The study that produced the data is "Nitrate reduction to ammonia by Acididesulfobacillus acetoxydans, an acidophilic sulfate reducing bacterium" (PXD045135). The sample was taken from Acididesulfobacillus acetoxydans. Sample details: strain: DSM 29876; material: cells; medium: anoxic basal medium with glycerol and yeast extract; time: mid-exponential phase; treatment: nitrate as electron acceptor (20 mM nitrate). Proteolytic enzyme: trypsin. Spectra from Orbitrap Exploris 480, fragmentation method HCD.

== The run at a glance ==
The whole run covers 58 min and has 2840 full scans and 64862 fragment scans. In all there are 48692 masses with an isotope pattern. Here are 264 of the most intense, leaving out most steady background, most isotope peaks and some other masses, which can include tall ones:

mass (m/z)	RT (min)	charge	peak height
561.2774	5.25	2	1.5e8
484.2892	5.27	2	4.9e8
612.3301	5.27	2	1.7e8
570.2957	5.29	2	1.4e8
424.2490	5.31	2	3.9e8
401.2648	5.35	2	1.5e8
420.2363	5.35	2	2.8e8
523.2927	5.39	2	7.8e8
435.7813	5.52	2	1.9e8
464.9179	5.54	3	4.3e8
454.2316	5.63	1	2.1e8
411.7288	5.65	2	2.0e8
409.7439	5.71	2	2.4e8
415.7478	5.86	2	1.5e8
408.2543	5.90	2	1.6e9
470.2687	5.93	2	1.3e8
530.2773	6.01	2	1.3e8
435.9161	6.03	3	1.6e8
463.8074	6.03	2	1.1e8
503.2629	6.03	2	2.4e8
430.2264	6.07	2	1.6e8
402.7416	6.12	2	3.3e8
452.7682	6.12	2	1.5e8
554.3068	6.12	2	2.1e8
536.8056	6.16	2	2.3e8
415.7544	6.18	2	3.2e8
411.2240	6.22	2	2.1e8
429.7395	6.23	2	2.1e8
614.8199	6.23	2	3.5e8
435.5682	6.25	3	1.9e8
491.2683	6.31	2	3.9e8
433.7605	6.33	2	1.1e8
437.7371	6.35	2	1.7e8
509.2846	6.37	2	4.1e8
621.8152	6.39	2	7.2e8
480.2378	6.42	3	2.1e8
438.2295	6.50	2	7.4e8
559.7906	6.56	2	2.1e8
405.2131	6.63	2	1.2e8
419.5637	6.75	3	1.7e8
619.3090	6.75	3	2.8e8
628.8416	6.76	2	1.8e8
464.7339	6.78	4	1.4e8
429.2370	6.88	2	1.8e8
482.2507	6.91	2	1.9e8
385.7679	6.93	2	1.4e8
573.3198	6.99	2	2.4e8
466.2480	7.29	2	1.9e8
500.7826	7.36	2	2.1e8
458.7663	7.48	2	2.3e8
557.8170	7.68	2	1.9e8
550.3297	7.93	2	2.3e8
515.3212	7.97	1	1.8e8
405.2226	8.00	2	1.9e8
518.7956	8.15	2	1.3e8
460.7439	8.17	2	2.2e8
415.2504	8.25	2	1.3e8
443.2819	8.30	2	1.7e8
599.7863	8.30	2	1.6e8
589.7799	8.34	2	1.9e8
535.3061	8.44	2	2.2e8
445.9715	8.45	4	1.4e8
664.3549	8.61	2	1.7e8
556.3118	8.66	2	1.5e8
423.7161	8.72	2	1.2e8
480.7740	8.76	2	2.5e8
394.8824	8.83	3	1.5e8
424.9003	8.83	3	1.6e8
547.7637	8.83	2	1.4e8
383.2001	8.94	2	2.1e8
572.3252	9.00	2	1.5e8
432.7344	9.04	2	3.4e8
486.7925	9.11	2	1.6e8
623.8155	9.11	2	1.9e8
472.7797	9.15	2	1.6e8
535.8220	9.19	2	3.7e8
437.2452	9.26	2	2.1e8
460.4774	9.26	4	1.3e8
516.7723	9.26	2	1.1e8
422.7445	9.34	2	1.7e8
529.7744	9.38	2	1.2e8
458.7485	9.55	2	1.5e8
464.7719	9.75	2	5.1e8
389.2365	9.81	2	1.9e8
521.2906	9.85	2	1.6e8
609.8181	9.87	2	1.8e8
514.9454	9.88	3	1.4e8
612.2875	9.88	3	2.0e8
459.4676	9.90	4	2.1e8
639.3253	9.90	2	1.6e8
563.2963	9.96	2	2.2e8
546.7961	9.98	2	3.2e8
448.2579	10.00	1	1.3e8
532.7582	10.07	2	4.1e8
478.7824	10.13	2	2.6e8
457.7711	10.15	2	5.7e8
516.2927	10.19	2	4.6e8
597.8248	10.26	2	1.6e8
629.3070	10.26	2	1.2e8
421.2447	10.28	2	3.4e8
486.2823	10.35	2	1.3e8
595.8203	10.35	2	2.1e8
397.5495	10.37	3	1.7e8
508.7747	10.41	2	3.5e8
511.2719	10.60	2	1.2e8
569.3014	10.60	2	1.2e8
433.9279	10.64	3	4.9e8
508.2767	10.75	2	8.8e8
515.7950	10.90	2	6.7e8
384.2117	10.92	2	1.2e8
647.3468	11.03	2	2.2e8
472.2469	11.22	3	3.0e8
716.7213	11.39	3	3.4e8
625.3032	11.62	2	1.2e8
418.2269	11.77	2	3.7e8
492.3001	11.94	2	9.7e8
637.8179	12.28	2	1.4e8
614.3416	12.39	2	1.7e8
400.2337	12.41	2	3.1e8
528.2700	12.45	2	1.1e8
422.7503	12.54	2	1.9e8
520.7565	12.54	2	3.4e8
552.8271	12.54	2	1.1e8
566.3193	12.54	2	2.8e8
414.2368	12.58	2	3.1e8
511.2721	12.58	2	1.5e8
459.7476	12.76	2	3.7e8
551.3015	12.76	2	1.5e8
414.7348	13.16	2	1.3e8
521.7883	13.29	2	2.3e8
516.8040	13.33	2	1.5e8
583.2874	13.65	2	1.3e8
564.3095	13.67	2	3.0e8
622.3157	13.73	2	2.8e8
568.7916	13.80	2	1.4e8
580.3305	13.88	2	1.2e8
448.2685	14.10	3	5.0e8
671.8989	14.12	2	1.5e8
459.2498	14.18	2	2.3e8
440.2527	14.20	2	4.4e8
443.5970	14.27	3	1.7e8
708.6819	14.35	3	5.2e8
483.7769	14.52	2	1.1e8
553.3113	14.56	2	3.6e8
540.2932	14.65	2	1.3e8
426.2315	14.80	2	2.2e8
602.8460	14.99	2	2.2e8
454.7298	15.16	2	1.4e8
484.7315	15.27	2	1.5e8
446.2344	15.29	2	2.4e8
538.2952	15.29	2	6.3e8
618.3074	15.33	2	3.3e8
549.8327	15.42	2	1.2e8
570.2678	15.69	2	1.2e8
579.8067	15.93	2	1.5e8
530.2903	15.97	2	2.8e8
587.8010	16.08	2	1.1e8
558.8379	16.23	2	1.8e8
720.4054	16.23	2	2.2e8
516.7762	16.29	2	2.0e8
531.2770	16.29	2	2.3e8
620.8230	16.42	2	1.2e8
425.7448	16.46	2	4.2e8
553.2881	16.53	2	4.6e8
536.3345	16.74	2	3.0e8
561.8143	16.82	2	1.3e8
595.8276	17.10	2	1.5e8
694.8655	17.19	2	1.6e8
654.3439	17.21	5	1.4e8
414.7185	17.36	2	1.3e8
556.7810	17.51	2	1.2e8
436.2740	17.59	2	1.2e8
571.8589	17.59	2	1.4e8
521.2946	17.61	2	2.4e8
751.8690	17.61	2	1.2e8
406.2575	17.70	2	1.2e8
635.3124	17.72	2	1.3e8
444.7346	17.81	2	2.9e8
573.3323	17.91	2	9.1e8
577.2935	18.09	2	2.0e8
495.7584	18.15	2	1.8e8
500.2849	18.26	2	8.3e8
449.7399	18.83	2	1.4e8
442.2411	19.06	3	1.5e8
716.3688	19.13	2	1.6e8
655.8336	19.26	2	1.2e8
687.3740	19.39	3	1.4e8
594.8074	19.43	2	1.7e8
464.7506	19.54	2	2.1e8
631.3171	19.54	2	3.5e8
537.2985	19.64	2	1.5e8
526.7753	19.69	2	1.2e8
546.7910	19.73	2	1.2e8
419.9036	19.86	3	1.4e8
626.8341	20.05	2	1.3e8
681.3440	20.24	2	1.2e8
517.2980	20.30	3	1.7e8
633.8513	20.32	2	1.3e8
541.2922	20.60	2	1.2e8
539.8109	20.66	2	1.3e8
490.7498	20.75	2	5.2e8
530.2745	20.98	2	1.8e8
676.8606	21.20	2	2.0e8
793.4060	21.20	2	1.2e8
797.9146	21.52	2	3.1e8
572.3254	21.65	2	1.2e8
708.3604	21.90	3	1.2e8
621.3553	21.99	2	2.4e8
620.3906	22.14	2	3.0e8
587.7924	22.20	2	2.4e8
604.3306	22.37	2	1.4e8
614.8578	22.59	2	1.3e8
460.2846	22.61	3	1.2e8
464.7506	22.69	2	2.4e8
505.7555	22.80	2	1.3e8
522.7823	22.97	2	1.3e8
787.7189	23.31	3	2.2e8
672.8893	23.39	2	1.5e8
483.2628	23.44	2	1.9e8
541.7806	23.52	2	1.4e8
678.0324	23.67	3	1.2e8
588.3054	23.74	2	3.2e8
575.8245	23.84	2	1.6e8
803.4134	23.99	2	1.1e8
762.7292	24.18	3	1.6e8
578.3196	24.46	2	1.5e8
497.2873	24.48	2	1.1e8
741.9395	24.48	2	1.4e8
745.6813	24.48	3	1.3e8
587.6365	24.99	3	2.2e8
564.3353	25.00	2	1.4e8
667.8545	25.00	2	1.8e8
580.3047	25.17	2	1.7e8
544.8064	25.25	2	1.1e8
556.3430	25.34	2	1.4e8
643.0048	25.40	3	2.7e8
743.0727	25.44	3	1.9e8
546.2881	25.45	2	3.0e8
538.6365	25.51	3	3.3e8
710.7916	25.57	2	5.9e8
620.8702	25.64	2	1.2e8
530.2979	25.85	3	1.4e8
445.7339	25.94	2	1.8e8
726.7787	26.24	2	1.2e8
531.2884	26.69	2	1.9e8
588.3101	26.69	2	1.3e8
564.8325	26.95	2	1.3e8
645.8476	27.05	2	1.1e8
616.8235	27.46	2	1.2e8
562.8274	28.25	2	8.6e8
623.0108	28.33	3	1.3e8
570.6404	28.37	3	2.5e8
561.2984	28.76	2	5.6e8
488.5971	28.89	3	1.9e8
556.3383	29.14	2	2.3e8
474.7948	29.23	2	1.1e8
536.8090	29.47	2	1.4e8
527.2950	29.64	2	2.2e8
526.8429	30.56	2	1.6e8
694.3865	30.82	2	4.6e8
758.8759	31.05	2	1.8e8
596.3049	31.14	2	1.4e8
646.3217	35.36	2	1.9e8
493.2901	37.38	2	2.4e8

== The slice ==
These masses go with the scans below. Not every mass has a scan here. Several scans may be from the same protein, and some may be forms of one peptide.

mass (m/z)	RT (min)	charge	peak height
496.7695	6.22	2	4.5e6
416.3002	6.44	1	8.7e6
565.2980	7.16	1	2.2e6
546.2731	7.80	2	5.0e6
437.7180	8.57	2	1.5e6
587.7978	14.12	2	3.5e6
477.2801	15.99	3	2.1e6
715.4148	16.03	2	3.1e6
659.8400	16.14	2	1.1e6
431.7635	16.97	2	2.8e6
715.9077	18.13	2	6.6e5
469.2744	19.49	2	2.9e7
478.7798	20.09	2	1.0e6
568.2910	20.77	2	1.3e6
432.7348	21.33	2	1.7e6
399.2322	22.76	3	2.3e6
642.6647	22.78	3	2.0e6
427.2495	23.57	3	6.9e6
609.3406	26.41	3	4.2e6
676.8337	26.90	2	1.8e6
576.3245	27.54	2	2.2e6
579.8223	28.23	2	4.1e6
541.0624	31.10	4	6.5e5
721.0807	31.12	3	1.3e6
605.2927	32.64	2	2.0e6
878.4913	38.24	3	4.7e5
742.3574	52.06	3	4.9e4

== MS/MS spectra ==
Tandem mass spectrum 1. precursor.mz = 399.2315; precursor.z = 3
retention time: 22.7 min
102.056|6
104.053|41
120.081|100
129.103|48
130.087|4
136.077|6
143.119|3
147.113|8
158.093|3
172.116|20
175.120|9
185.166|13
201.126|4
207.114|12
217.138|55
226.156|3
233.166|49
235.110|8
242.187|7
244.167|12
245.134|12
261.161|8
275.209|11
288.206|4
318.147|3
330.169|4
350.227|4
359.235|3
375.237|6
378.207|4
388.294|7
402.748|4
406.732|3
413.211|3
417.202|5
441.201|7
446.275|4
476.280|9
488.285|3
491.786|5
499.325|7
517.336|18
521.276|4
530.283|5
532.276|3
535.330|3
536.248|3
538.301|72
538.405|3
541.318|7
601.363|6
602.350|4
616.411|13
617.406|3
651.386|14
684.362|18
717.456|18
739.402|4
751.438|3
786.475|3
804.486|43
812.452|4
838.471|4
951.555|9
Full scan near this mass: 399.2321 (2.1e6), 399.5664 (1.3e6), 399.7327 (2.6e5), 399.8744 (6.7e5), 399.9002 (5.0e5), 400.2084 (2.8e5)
Annotation: y1 = 147.113 | y2 = 275.209 | y3 = 388.294 | y4 = 517.336 | y5 = 616.411 | y6 = 717.456 | y6 2+ = 359.235 | y7 = 804.486 | y7 2+ = 402.748 | y8 = 951.555 | y8 2+ = 476.280 | b2 = 245.134 | y1-H2O = 129.103 | y1-NH3 = 130.087 | y4-H2O = 499.325 | y6-H2O 2+ = 350.227 | y7-H2O = 786.475 | a2 = 217.138 | internal-TV = 201.126 | internal-FS-CO = 207.114 | internal-LF-CO = 233.166 | internal-FS = 235.110 | internal-LK = 242.187 | internal-LF = 261.161 | internal-TVE = 330.169 | internal-STVE = 417.202 | imm E = 102.056 | imm M = 104.053 | imm F = 120.081
Best match: MLFSTVELKK (confidence 0.99)
From: siroheme decarboxylase (DEACI_2422, A0A8S0WP75)

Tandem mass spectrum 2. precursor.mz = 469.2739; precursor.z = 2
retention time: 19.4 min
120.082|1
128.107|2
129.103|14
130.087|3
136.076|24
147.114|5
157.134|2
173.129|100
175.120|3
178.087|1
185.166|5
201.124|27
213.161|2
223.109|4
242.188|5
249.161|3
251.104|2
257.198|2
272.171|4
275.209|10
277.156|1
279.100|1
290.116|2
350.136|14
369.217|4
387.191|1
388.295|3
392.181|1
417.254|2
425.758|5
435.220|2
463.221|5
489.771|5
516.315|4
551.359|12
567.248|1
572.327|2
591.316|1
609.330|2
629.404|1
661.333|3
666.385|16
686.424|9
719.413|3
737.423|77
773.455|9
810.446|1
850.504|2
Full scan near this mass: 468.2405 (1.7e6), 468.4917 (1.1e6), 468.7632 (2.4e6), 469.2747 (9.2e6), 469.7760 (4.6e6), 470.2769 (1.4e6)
Annotation: y1 = 147.114 | y2 = 275.209 | y3 = 388.295 | y4 = 551.359 | y5 = 666.385 | y6 = 737.423 | y6 2+ = 369.217 | y7 = 850.504 | y7 2+ = 425.758 | b2 = 201.124 | b4 = 387.191 | y1-H2O = 129.103 | y1-NH3 = 130.087 | y2-H2O = 257.198 | y6-H2O = 719.413 | a2 = 173.129 | internal-LK = 242.188 | internal-YL-CO = 249.161 | internal-DY-CO = 251.104 | internal-YL = 277.156 | internal-DY = 279.100 | internal-ADY = 350.136 | internal-DYL = 392.181 | internal-LADY = 463.221 | imm Y = 136.076
Best match: SLADYLKK (confidence 0.99)
From: GTP cyclohydrolase 1 type 2 homolog (DEACI_4038, A0A8S0Y4T4)

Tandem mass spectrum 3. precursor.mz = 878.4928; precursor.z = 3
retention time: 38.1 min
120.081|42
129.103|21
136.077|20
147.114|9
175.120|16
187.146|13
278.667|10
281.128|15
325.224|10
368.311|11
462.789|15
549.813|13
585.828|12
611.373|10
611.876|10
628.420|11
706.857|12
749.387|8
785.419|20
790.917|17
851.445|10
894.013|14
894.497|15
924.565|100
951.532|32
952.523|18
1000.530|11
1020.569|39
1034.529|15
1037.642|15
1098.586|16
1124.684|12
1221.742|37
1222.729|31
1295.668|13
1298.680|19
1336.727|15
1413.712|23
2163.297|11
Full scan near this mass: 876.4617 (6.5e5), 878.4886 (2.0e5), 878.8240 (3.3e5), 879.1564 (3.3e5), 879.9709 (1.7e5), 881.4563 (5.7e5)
Annotation: y1 = 175.120 | y6 = 628.420 | y9 = 924.565 | y9 2+ = 462.789 | y10 = 1037.642 | y11 = 1124.684 | y12 = 1221.742 | y12 2+ = 611.373 | b9 = 951.532 | b10 = 1098.586 | b12 = 1298.680 | b13 2+ = 706.857 | b7-H2O = 749.387 | imm F = 120.081 | y12 2+ iso1 = 611.876
Best match: VIRPEGDLAFAENPSLPAQIAGVLR (confidence 0.90)
From: P-loop containing nucleoside triphosphate hydrolase (DEACI_0619, A0A8S0VVQ9)

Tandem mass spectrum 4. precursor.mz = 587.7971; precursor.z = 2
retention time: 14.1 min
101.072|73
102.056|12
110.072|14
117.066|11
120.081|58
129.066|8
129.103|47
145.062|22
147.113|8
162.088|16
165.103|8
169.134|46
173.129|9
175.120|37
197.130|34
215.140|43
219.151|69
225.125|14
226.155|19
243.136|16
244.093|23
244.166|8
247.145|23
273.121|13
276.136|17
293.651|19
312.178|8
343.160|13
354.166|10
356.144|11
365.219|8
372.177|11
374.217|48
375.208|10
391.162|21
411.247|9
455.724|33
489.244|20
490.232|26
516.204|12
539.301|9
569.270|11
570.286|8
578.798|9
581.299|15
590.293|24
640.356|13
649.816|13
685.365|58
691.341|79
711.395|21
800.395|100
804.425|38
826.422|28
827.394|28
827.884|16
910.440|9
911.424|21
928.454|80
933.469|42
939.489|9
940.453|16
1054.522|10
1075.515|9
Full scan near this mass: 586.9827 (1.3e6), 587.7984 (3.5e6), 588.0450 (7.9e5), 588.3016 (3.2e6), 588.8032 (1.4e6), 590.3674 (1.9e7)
Annotation: y1 = 175.120 | y3 = 374.217 | y4 = 489.244 | y5 2+ = 293.651 | y6 = 685.365 | y7 = 800.395 | y8 = 928.454 | y9 = 1075.515 | b2 = 247.145 | b3 = 375.208 | b4 = 490.232 | y5-NH3 = 569.270 | y8-H2O = 910.440 | y8-H2O 2+ = 455.724 | b8-H2O = 911.424 | a2 = 219.151 | p-H2O 2+ = 578.798 | internal-VP-CO = 169.134 | internal-VP = 197.130 | internal-QD = 244.093 | internal-FQ = 276.136 | internal-QDV = 343.160 | internal-FQD = 391.162 | imm Q = 101.072 | imm F = 120.081
Best match: VFQDVPDQAR (confidence 0.98)
From: DUF6385 domain-containing protein (DEACI_0546, A0A8S0WM21)

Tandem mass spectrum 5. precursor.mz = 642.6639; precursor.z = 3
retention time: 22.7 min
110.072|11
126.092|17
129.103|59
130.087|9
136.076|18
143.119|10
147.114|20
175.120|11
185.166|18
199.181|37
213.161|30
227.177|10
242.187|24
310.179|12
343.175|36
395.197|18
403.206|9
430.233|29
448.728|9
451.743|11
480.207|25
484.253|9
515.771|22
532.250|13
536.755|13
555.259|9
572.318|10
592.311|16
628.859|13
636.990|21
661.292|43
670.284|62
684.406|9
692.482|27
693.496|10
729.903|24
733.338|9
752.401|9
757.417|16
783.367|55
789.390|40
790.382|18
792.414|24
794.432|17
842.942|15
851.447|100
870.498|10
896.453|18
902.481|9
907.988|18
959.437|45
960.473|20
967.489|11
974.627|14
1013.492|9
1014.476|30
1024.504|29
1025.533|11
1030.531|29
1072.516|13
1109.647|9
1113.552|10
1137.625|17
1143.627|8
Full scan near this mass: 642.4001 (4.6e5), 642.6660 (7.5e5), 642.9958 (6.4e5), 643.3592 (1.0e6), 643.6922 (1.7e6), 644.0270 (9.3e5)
Annotation: y1 = 175.120 | y4 = 403.206 | y5 = 532.250 | y6 = 661.292 | y7 = 789.390 | y7 2+ = 395.197 | y8 = 902.481 | y8 2+ = 451.743 | y10 = 1030.531 | y10 2+ = 515.771 | y11 = 1143.627 | y11 2+ = 572.318 | y12 2+ = 628.859 | y15 2+ = 792.414 | b3 = 343.175 | b5 = 555.259 | b6 = 670.284 | b7 = 783.367 | b8 = 896.453 | b8 2+ = 448.728 | b9 = 967.489 | b9 2+ = 484.253 | b10 = 1024.504 | y10-NH3 = 1013.492 | p-NH3 3+ = 636.990
Best match: RADPDDLLAGIKEENGGR (confidence 0.99)
From: histidine kinase (DEACI_0998, A0A8S0Y274)

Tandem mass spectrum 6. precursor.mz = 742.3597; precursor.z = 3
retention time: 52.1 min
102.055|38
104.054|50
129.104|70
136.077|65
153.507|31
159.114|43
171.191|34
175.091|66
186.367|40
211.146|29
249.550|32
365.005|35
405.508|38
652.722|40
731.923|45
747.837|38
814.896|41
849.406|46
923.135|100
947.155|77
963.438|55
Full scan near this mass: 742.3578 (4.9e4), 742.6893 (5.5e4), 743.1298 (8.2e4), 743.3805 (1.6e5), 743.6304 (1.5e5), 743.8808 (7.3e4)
Annotation: nothing assigned
Best match: none found

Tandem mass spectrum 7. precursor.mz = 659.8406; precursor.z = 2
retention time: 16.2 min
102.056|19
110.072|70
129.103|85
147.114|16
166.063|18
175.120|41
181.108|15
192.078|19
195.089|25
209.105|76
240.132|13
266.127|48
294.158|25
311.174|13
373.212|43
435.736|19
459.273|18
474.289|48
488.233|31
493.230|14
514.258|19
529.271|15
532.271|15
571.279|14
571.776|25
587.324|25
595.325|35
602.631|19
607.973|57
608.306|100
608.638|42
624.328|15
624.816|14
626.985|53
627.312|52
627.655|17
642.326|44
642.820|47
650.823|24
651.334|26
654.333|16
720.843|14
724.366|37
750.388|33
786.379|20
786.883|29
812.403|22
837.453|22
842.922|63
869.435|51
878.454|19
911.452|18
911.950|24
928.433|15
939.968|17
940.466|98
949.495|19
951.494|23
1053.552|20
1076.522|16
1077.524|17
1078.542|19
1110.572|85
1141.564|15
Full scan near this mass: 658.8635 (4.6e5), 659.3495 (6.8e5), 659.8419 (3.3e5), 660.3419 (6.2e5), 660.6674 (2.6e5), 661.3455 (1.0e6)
Annotation: y1 = 175.120 | y5 = 529.271 | y7 = 812.403 | y8 = 869.435 | y9 = 940.466 | y10 = 1053.552 | y11 = 1110.572 | y12 2+ = 624.328 | b2 = 209.105 | b3 = 266.127 | a2 = 181.108 | p-H2O 2+ = 650.823 | p-NH3 2+ = 651.334 | imm E = 102.056 | imm H = 110.072
Best match: AHGIAGPWPAGER (confidence 0.99)
From: histidine kinase (DEACI_0998, A0A8S0Y274)
Likely also present: VGHIDRGYENLEEKYR [z=3] - b3 = 294.158 | y4 = 595.325 | y5 = 724.366 | y6 = 837.453 | y7 = 951.494

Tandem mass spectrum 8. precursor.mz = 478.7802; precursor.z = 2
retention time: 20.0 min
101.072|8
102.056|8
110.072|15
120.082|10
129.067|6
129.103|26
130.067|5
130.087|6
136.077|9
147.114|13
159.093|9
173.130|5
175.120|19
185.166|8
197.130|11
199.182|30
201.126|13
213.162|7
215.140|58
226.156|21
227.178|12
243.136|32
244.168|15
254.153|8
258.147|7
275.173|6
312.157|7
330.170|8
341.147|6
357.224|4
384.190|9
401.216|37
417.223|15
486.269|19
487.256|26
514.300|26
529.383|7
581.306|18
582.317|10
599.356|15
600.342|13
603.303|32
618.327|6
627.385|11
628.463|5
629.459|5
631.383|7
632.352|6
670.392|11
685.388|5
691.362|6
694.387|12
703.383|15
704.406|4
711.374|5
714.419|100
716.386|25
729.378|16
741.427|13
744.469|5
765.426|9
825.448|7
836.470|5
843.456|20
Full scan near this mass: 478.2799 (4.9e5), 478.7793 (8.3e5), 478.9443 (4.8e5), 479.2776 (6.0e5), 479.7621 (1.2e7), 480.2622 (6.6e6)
Annotation: y1 = 175.120 | y3 = 401.216 | y4 = 514.300 | y5 = 627.385 | y6 = 714.419 | y7 = 843.456 | b2 = 243.136 | b3 = 330.170 | y3-NH3 = 384.190 | y7-H2O = 825.448 | b3-H2O = 312.157 | a2 = 215.140 | imm E = 102.056
Best match: LESILPER (confidence 0.99)
From: GTP cyclohydrolase 1 type 2 homolog (DEACI_4038, A0A8S0Y4T4)
Likely also present: RSLELAAIYDRK [z=3] - y1 = 147.114 | b3 = 357.224 | b4 = 486.269 | y4 = 581.306 | b5 = 599.356 | b6 = 670.392 | b7 = 741.427 | y6 = 765.426 | y7 = 836.470

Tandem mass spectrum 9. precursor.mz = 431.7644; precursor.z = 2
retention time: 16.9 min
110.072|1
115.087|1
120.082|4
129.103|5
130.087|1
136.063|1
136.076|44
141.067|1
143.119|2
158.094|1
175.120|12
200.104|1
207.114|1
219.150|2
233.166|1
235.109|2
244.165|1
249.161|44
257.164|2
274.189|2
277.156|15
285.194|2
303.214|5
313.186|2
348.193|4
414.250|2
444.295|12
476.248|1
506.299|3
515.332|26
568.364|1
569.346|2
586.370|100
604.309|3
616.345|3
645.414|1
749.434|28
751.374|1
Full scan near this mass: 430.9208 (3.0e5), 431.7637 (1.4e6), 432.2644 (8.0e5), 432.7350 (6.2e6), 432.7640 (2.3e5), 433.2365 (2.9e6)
Annotation: y1 = 175.120 | y2 = 274.189 | y4 = 444.295 | y5 = 515.332 | y6 = 586.370 | y7 = 749.434 | b2 = 277.156 | b3 = 348.193 | b5 = 476.248 | y1-NH3 = 158.094 | y2-NH3 = 257.164 | y6-NH3 = 569.346 | a2 = 249.161 | internal-AAG = 200.104 | internal-YA-CO = 207.114 | internal-YA = 235.109 | internal-AAGI = 313.186 | imm Y = 136.076
Best match: LYAAGIVR (confidence 0.99)
From: siroheme decarboxylase (DEACI_2422, A0A8S0WP75)

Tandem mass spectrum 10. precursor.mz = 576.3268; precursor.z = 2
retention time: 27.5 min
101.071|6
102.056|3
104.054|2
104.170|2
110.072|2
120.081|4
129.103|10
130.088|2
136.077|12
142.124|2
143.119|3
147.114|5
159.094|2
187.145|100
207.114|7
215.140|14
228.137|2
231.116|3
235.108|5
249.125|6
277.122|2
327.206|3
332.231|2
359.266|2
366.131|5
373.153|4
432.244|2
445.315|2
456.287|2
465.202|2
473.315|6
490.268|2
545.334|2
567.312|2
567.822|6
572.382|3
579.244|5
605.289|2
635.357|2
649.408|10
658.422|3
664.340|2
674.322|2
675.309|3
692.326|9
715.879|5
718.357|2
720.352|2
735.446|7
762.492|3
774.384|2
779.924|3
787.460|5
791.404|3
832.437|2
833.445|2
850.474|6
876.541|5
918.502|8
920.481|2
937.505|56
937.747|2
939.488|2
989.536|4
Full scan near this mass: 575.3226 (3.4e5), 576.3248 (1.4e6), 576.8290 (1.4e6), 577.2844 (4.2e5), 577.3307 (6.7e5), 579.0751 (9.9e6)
Annotation: y1 = 147.114 | y3 = 359.266 | y4 = 473.315 | y5 = 572.382 | y6 = 735.446 | y7 = 850.474 | y8 = 937.505 | b2 = 215.140 | y1-H2O = 129.103 | y1-NH3 = 130.088 | y4-NH3 = 456.287 | y7-NH3 = 833.445 | y8-NH3 = 920.481 | a2 = 187.145 | p-H2O 2+ = 567.312 | internal-NL = 228.137 | internal-VNL = 327.206 | internal-SDY = 366.131 | internal-SDYV = 465.202 | internal-YVNL = 490.268 | imm Y = 136.077
Best match: TISDYVNLVK (confidence 0.90)
From: Periplasmic glycine betaine/choline-binding (Lipo)protein of an ABC-type transport system (Osmoprotectant binding protein) (DEACI_1148, A0A8S0Y2B3)
Likely also present: YAMELLGVEK [z=2] - b2 = 235.108 | y5 = 545.334 | y6 = 658.422 | y7 = 787.460 | y8 = 918.502 | y9 = 989.536

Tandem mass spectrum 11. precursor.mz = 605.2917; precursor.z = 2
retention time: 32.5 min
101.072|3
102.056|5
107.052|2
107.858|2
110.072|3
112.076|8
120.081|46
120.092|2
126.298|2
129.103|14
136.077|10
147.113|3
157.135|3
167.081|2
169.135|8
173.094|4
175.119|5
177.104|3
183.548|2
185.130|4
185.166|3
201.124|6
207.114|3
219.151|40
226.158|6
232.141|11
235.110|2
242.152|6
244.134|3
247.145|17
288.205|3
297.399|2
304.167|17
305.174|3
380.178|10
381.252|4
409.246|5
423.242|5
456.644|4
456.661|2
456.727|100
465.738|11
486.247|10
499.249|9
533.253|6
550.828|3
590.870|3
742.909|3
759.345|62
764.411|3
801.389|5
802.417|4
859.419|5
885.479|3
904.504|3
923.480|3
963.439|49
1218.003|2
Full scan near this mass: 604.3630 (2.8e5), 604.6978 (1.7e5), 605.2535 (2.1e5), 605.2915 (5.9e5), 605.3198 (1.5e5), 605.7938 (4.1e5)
Annotation: y1 = 175.119 | y2 = 232.141 | y4 = 533.253 | y6 = 759.345 | y6 2+ = 380.178 | y8 = 963.439 | b2 = 247.145 | b3 = 304.167 | a2 = 219.151 | imm E = 102.056 | imm F = 120.081
Best match: FVGFPEWDGR (confidence 0.99)
From: Periplasmic glycine betaine/choline-binding (Lipo)protein of an ABC-type transport system (Osmoprotectant binding protein) (DEACI_1148, A0A8S0Y2B3)

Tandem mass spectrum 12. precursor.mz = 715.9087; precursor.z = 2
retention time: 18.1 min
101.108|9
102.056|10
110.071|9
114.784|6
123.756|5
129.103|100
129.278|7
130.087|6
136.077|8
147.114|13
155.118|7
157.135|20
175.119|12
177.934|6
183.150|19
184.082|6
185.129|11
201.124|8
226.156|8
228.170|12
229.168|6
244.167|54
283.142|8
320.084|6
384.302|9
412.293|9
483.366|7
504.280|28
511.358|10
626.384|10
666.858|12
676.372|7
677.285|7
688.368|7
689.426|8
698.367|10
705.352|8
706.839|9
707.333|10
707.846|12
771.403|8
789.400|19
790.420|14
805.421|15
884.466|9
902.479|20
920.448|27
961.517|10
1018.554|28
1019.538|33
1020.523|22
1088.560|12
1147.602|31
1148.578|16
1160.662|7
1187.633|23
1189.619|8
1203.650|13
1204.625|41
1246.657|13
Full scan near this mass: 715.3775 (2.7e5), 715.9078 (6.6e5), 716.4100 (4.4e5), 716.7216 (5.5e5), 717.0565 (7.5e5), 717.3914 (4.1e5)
Annotation: y1 = 147.114 | y2 = 244.167 | y9 = 805.421 | y10 = 920.448 | y13 = 1203.650 | b2 = 228.170 | b4 = 412.293 | b5 = 511.358 | b6 = 626.384 | b10 = 884.466 | b12 = 1088.560 | b13 = 1187.633 | y1-H2O = 129.103 | y1-NH3 = 130.087 | y2-H2O = 226.156 | a1 = 101.108 | a5 = 483.366
Best match: KVAIVN(deam)GSGGGFVPK (confidence 0.99)
From: GTP cyclohydrolase 1 type 2 homolog (DEACI_4038, A0A8S0Y4T4)

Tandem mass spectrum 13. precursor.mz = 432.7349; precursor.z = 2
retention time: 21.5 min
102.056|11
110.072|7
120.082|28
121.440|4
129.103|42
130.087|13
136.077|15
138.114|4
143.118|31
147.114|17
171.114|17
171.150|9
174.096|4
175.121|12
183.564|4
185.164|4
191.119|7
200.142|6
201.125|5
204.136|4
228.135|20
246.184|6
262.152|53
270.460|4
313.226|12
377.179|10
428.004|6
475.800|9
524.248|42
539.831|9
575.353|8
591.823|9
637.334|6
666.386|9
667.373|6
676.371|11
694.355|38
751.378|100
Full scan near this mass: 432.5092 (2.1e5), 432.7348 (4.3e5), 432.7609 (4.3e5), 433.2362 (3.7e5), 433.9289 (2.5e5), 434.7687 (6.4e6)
Annotation: y1 = 175.121 | y2 = 262.152 | y3 = 377.179 | y4 = 524.248 | y5 = 637.334 | y6 = 694.355 | y7 = 751.378 | b2 = 171.114 | b3 = 228.135 | a2 = 143.118 | a3 = 200.142 | imm F = 120.082
Best match: LGGIFDSR (confidence 0.99)
From: siroheme decarboxylase (DEACI_2422, A0A8S0WP75)

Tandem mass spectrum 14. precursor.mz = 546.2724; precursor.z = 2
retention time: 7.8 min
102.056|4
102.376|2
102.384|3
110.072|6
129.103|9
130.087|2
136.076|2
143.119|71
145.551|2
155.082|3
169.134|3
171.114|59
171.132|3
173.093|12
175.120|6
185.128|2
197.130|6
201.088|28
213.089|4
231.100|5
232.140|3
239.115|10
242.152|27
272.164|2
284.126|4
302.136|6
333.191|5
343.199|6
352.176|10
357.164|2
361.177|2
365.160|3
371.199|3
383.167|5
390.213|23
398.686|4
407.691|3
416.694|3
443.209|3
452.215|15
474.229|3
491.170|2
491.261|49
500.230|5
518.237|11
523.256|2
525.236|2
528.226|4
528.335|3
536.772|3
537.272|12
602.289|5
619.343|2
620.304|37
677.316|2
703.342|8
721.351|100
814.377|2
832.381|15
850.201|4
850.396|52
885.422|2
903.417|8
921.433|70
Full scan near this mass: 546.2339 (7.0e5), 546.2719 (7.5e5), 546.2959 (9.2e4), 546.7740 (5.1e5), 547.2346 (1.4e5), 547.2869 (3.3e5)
Annotation: y1 = 175.120 | y2 = 232.140 | y3 = 333.191 | y4 = 390.213 | y5 = 491.261 | y6 = 620.304 | y7 = 721.351 | y7 2+ = 361.177 | y8 = 850.396 | y9 = 921.433 | b2 = 171.114 | b3 = 242.152 | b4 = 371.199 | y5-NH3 = 474.229 | y6-H2O = 602.289 | y7-H2O = 703.342 | y7-H2O 2+ = 352.176 | y8-H2O = 832.381 | y8-H2O 2+ = 416.694 | y9-H2O = 903.417 | y9-H2O 2+ = 452.215 | a2 = 143.119 | a4 = 343.199 | p-H2O 2+ = 537.272 | internal-AE-CO = 173.093 | internal-LA = 185.128 | internal-AE = 201.088 | internal-ET-H2O = 213.089 | internal-ET = 231.100 | internal-AET-H2O = 284.126 | internal-AET = 302.136 | imm E = 102.056
Best match: GLAETETGTGR (confidence 0.99)
From: ABC transporter (DEACI_0901, A0A8S0W6Y9)

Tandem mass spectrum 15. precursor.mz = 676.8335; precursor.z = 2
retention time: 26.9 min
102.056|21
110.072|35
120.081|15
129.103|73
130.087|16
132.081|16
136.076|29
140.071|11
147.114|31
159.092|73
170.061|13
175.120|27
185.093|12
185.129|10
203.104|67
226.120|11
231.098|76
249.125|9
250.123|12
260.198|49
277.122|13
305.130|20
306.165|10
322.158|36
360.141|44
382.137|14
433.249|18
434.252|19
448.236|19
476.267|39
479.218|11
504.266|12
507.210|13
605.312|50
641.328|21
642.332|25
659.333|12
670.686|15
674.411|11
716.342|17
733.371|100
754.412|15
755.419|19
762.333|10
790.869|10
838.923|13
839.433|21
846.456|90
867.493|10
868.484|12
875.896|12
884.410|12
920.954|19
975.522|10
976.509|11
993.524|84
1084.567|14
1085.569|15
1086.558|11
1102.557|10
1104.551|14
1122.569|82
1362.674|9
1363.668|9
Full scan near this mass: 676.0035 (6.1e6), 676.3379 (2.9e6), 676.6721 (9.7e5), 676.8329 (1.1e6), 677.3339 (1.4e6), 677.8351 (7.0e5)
Annotation: y1 = 175.120 | y2 = 306.165 | y4 = 476.267 | y5 = 605.312 | y6 = 733.371 | y7 = 846.456 | y8 = 993.524 | y9 = 1122.569 | b2 = 231.098 | b3 = 360.141 | b4 = 507.210 | y6-NH3 = 716.342 | y8-H2O = 975.522 | y9-H2O = 1104.551 | a2 = 203.104 | a4 = 479.218 | internal-EF-CO = 249.125 | internal-EF = 277.122 | imm E = 102.056 | imm F = 120.081
Best match: TEEFLQEGIMR (confidence 0.99)
From: siroheme decarboxylase (DEACI_2422, A0A8S0WP75)
Likely also present: WYADKNYSELLHEDLK [z=3] - y1 = 147.114 | y2 = 260.198 | y4 = 504.266 | y5 = 641.328 | y6 = 754.412 | y7 = 867.493

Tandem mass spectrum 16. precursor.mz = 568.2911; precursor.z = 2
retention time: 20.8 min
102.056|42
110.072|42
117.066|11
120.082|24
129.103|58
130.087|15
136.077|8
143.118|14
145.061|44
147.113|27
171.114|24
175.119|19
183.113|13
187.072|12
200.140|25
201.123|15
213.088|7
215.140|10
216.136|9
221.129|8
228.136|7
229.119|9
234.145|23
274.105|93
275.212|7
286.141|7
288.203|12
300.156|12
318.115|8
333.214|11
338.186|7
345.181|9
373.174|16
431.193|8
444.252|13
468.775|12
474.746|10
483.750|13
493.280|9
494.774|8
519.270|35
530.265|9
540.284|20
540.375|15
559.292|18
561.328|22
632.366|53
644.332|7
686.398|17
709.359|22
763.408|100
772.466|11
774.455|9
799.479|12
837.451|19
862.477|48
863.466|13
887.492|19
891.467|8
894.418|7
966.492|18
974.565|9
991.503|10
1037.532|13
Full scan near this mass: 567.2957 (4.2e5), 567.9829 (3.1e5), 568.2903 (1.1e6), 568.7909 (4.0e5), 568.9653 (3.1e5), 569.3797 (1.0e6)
Annotation: y1 = 147.113 | y2 = 234.145 | y3 = 333.214 | y5 = 561.328 | y6 = 632.366 | y7 = 763.408 | y8 = 862.477 | b2 = 145.061 | b3 = 274.105 | b4 = 373.174 | y1-H2O = 129.103 | y1-NH3 = 130.087 | y2-H2O = 216.136 | a2 = 117.066 | a4 = 345.181 | p-H2O 2+ = 559.292 | internal-GE = 187.072 | internal-EV-CO = 201.123 | internal-EV = 229.119 | internal-GEV = 286.141 | internal-ADL = 300.156 | internal-MAD = 318.115 | imm E = 102.056
Best match: SGEVMADLVSK (confidence 0.99)
From: P-loop containing nucleoside triphosphate hydrolase (DEACI_0619, A0A8S0VVQ9)

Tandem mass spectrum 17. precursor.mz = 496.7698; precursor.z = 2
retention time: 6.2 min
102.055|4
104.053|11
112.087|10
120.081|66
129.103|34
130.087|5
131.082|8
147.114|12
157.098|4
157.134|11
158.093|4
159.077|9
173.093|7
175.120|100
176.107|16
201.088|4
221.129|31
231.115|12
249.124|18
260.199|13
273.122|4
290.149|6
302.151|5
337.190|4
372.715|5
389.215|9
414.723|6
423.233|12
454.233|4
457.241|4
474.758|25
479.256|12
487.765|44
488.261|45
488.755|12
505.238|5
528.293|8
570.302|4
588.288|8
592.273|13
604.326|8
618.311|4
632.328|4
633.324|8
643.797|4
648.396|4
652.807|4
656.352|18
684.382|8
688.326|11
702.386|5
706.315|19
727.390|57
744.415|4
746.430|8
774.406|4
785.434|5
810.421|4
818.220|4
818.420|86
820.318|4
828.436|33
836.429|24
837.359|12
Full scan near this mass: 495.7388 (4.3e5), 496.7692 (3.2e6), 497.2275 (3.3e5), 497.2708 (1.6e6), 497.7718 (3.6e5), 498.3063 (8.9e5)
Annotation: y1 = 175.120 | y2 = 290.149 | y3 = 389.215 | y5 2+ = 337.190 | y6 = 744.415 | y6 2+ = 372.715 | y7 2+ = 423.233 | b2 = 249.124 | b5 = 604.326 | b7 = 818.420 | y1-NH3 = 158.093 | y2-NH3 = 273.122 | y4-NH3 = 528.293 | y5-NH3 = 656.352 | y6-NH3 = 727.390 | y7-NH3 = 828.436 | y7-NH3 2+ = 414.723 | b2-H2O = 231.115 | b3-H2O = 302.151 | a2 = 221.129 | p-H2O 2+ = 487.765 | p-NH3 2+ = 488.261 | internal-TA = 173.093 | imm R-NH3 = 112.087 | imm F = 120.081
Best match: FTAQRVDR (confidence 0.99)
From: histidine kinase (DEACI_0998, A0A8S0Y274)

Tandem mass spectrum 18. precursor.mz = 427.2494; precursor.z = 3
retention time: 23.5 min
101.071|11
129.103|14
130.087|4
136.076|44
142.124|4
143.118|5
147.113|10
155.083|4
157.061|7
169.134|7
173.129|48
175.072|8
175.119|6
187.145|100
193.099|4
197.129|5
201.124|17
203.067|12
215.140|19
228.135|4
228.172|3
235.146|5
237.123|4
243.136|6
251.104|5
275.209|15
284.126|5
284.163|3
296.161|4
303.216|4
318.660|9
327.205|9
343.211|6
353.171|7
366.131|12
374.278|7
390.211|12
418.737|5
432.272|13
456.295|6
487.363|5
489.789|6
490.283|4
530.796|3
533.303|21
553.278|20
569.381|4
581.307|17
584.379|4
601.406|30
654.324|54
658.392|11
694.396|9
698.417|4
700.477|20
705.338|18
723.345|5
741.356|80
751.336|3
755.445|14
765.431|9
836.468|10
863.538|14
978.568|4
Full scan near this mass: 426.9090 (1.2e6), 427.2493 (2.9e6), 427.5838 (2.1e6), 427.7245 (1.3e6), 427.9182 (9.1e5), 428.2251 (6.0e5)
Compared with scan 10, this peptide measures about 128.09 Da heavier. Recurring here: scan 10's b2 and y1. Shifted by that mass: that scan's y3 to 487.363 (y4 here), y4 to 601.406 (y5 here), y5 to 700.477 (y6 here), y6 to 863.538 (y7 here), y7 to 978.568 (y8 here).
Annotation: y1 = 147.113 | y2 = 275.209 | y3 = 374.278 | y4 = 487.363 | y5 = 601.406 | y6 = 700.477 | y7 = 863.538 | y7 2+ = 432.272 | y8 = 978.568 | y8 2+ = 489.789 | y9 2+ = 533.303 | b2 = 215.140 | y1-H2O = 129.103 | y1-NH3 = 130.087 | y5-NH3 = 584.379 | b2-H2O = 197.129 | b3-H2O = 284.163 | a2 = 187.145 | internal-VNL = 327.205 | internal-SDY = 366.131 | imm Y = 136.076
Best match: TISDYVNLVKK (confidence 0.99)
From: Periplasmic glycine betaine/choline-binding (Lipo)protein of an ABC-type transport system (Osmoprotectant binding protein) (DEACI_1148, A0A8S0Y2B3)
Likely also present: SLELAAIYDRK [z=3] - b2 = 201.124 | y2 = 303.216 | y4 = 581.307 | y5 = 694.396 | y6 = 765.431 | y7 = 836.468

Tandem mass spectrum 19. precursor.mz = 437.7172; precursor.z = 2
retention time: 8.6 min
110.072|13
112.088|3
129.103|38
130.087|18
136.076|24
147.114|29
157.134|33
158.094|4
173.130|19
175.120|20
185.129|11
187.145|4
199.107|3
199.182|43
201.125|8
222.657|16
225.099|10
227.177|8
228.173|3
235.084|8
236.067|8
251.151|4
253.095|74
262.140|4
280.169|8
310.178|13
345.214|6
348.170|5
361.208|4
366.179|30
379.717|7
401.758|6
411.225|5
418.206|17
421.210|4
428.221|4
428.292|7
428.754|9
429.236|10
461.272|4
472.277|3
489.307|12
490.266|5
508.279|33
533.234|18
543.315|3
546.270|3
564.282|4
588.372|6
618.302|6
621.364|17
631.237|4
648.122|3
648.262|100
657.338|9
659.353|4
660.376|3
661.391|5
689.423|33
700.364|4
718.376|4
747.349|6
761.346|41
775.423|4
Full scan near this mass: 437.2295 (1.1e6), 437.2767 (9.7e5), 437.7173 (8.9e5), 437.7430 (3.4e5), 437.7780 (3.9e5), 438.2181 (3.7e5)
Annotation: y1 = 175.120 | y3 = 418.206 | y4 = 533.234 | y5 = 648.262 | y6 = 761.346 | b2 = 227.177 | y1-NH3 = 158.094 | y5-NH3 = 631.237 | a2 = 199.182 | imm R-NH3 = 112.088
Best match: LLDDNER (confidence 0.99)
From: histidine kinase (DEACI_0998, A0A8S0Y274)
Likely also present: DHIPTYK [z=2] - y1 = 147.114 | b2 = 253.095 | y2 = 310.178 | b3 = 366.179 | y3 = 411.225 | y4 = 508.279 | b5 = 564.282 | y5 = 621.364

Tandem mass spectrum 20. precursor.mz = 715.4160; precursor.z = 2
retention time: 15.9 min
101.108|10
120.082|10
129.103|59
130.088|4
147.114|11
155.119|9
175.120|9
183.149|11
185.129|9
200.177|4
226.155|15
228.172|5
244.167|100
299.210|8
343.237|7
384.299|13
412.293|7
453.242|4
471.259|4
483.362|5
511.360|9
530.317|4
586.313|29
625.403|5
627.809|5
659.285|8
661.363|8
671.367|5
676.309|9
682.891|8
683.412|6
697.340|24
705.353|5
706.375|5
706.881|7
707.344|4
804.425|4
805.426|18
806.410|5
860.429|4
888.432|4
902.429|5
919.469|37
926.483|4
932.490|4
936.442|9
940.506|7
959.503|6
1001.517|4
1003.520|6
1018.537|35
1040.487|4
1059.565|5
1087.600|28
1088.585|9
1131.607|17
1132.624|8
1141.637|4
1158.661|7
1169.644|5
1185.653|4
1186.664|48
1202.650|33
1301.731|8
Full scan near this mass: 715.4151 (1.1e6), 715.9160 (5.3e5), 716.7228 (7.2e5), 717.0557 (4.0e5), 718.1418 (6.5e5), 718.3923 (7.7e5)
Compared with scan 12, this peptide measures about 0.99 Da lighter. Recurring here: scan 12's b2, b4, b5, y1, y2 and y9. Moved by the same mass: scan 12's b6 to 625.403, b13 to 1186.664, y10 to 919.469, y13 to 1202.650.
Annotation: y1 = 147.114 | y2 = 244.167 | y3 = 343.237 | y7 = 661.363 | y9 = 805.426 | y10 = 919.469 | y11 = 1018.537 | y12 = 1131.607 | y13 = 1202.650 | y14 = 1301.731 | b2 = 228.172 | b3 = 299.210 | b4 = 412.293 | b5 = 511.360 | b6 = 625.403 | b12 = 1087.600 | b13 = 1186.664 | y1-H2O = 129.103 | y1-NH3 = 130.088 | y2-H2O = 226.155 | y10-NH3 = 902.429 | y11-NH3 = 1001.517 | y13-NH3 = 1185.653 | b13-NH3 = 1169.644 | a1 = 101.108 | a2 = 200.177 | a4 = 384.299 | internal-AI = 185.129 | imm F = 120.082
Best match: KVAIVNGSGGGFVPK (confidence 0.99)
From: GTP cyclohydrolase 1 type 2 homolog (DEACI_4038, A0A8S0Y4T4)

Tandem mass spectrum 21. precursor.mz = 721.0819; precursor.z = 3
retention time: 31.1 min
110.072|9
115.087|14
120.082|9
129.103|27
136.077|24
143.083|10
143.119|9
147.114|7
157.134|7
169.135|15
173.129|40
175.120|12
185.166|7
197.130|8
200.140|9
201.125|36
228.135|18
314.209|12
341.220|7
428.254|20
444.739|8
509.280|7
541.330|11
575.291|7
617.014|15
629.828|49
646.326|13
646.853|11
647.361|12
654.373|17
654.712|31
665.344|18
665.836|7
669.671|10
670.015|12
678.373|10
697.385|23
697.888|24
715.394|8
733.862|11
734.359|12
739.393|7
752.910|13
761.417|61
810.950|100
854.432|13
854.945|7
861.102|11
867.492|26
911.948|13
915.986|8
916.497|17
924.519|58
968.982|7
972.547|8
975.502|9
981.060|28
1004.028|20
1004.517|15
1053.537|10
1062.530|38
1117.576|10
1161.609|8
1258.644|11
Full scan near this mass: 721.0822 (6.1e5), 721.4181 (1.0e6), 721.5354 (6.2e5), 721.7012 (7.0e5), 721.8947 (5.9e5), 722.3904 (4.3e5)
Annotation: y1 = 175.120 | y5 = 678.373 | y8 2+ = 509.280 | y11 2+ = 697.385 | y12 2+ = 761.417 | y13 2+ = 810.950 | y14 2+ = 867.492 | y15 2+ = 924.519 | y16 2+ = 981.060 | y16 3+ = 654.373 | b2 = 201.125 | b3 = 314.209 | b4 = 428.254 | y12-NH3 2+ = 752.910 | y16-NH3 2+ = 972.547 | a2 = 173.129 | internal-LN-CO = 200.140 | internal-LN = 228.135 | internal-LLN = 341.220 | imm F = 120.082 | imm Y = 136.077 | y16 3+ iso1 = 654.712 | y11 2+ iso1 = 697.888
Best match: SLLNIVQTKFPLESRPYR (confidence 0.99)
From: siroheme decarboxylase (DEACI_2422, A0A8S0WP75)

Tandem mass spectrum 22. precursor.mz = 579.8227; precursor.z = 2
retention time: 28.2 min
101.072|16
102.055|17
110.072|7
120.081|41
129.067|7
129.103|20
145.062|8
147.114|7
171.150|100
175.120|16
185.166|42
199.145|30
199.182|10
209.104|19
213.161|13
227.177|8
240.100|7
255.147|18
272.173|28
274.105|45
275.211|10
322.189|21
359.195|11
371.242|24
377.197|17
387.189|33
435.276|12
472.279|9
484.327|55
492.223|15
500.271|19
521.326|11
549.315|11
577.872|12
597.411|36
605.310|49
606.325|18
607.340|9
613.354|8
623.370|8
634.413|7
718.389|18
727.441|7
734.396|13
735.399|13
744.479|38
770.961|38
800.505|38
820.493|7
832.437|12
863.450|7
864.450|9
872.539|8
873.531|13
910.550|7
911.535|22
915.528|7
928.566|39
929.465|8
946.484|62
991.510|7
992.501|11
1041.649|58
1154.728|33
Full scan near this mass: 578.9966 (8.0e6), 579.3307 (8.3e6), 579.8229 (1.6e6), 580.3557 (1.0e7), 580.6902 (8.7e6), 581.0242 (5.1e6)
Annotation: y1 = 175.120 | y3 = 377.197 | y4 = 492.223 | y5 = 605.310 | y6 = 718.389 | y7 = 832.437 | y8 = 946.484 | b2 = 213.161 | y8-NH3 = 929.465 | a2 = 185.166
Best match: LVNNILDMAR (confidence 0.99)
From: histidine kinase (DEACI_0998, A0A8S0Y274)
Likely also present: AHLLNGQEQFLLVPR [z=3] - b2 = 209.104 | y2 = 272.173 | b3 = 322.189 | y3 = 371.242 | b4 = 435.276 | y4 = 484.327 | b5 = 549.315 | y5 = 597.411 | b7 = 734.396 | y6 = 744.479 | y7 = 872.539

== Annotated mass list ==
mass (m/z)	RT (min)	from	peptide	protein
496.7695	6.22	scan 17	FTAQRVDR	histidine kinase (A0A8S0Y274)
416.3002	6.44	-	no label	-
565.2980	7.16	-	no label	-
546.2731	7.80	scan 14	GLAETETGTGR	ABC transporter (A0A8S0W6Y9)
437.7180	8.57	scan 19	LLDDNER	histidine kinase (A0A8S0Y274)
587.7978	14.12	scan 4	VFQDVPDQAR	DUF6385 domain-containing protein (A0A8S0WM21)
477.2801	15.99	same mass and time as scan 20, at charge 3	KVAIVNGSGGGFVPK	GTP cyclohydrolase 1 type 2 homolog (A0A8S0Y4T4)
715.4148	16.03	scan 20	KVAIVNGSGGGFVPK	GTP cyclohydrolase 1 type 2 homolog (A0A8S0Y4T4)
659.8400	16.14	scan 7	AHGIAGPWPAGER	histidine kinase (A0A8S0Y274)
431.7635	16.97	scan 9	LYAAGIVR	siroheme decarboxylase (A0A8S0WP75)
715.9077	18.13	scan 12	KVAIVN(deam)GSGGGFVPK	GTP cyclohydrolase 1 type 2 homolog (A0A8S0Y4T4)
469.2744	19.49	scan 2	SLADYLKK	GTP cyclohydrolase 1 type 2 homolog (A0A8S0Y4T4)
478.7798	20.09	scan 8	LESILPER	GTP cyclohydrolase 1 type 2 homolog (A0A8S0Y4T4)
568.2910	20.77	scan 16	SGEVMADLVSK	P-loop containing nucleoside triphosphate hydrolase (A0A8S0VVQ9)
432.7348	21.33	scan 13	LGGIFDSR	siroheme decarboxylase (A0A8S0WP75)
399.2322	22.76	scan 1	MLFSTVELKK	siroheme decarboxylase (A0A8S0WP75)
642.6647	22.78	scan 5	RADPDDLLAGIKEENGGR	histidine kinase (A0A8S0Y274)
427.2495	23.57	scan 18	TISDYVNLVKK	Periplasmic glycine betaine/choline-binding (Lipo)protein of an ABC-type transport system (Osmoprotectant binding protein) (A0A8S0Y2B3)
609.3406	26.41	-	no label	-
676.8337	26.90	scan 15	TEEFLQEGIMR	siroheme decarboxylase (A0A8S0WP75)
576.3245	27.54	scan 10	TISDYVNLVK	Periplasmic glycine betaine/choline-binding (Lipo)protein of an ABC-type transport system (Osmoprotectant binding protein) (A0A8S0Y2B3)
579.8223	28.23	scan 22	LVNNILDMAR	histidine kinase (A0A8S0Y274)
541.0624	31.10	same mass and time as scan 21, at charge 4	SLLNIVQTKFPLESRPYR	siroheme decarboxylase (A0A8S0WP75)
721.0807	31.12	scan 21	SLLNIVQTKFPLESRPYR	siroheme decarboxylase (A0A8S0WP75)
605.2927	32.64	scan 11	FVGFPEWDGR	Periplasmic glycine betaine/choline-binding (Lipo)protein of an ABC-type transport system (Osmoprotectant binding protein) (A0A8S0Y2B3)
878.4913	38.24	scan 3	VIRPEGDLAFAENPSLPAQIAGVLR	P-loop containing nucleoside triphosphate hydrolase (A0A8S0VVQ9)
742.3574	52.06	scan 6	no label	-

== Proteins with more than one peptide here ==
- Scans 1, 9, 13, 15 and 21: 5 peptides of siroheme decarboxylase (DEACI_2422, A0A8S0WP75). These scans cover residues 7-24, 44-51, 53-60, 237-247 and 334-343 of its 352 residues.
- Scans 2, 8, 12 and 20: 3 peptides of GTP cyclohydrolase 1 type 2 homolog (DEACI_4038, A0A8S0Y4T4). These scans cover residues 209-216, 302-316 and 360-367 of its 388 residues.
- Scans 3 and 16: 2 peptides of P-loop containing nucleoside triphosphate hydrolase (DEACI_0619, A0A8S0VVQ9). These scans cover residues 73-97 and 184-194 of its 237 residues.
- Scans 5, 7, 17, 19 and 22: 5 peptides of histidine kinase (DEACI_0998, A0A8S0Y274). These scans cover residues 6-23, 223-230, 238-250, 569-575 and 721-730 of its 905 residues.
- Scans 10, 11 and 18: 3 peptides of Periplasmic glycine betaine/choline-binding (Lipo)protein of an ABC-type transport system (Osmoprotectant binding protein) (DEACI_1148, A0A8S0Y2B3). These scans cover residues 166-176 and 182-191 of its 320 residues.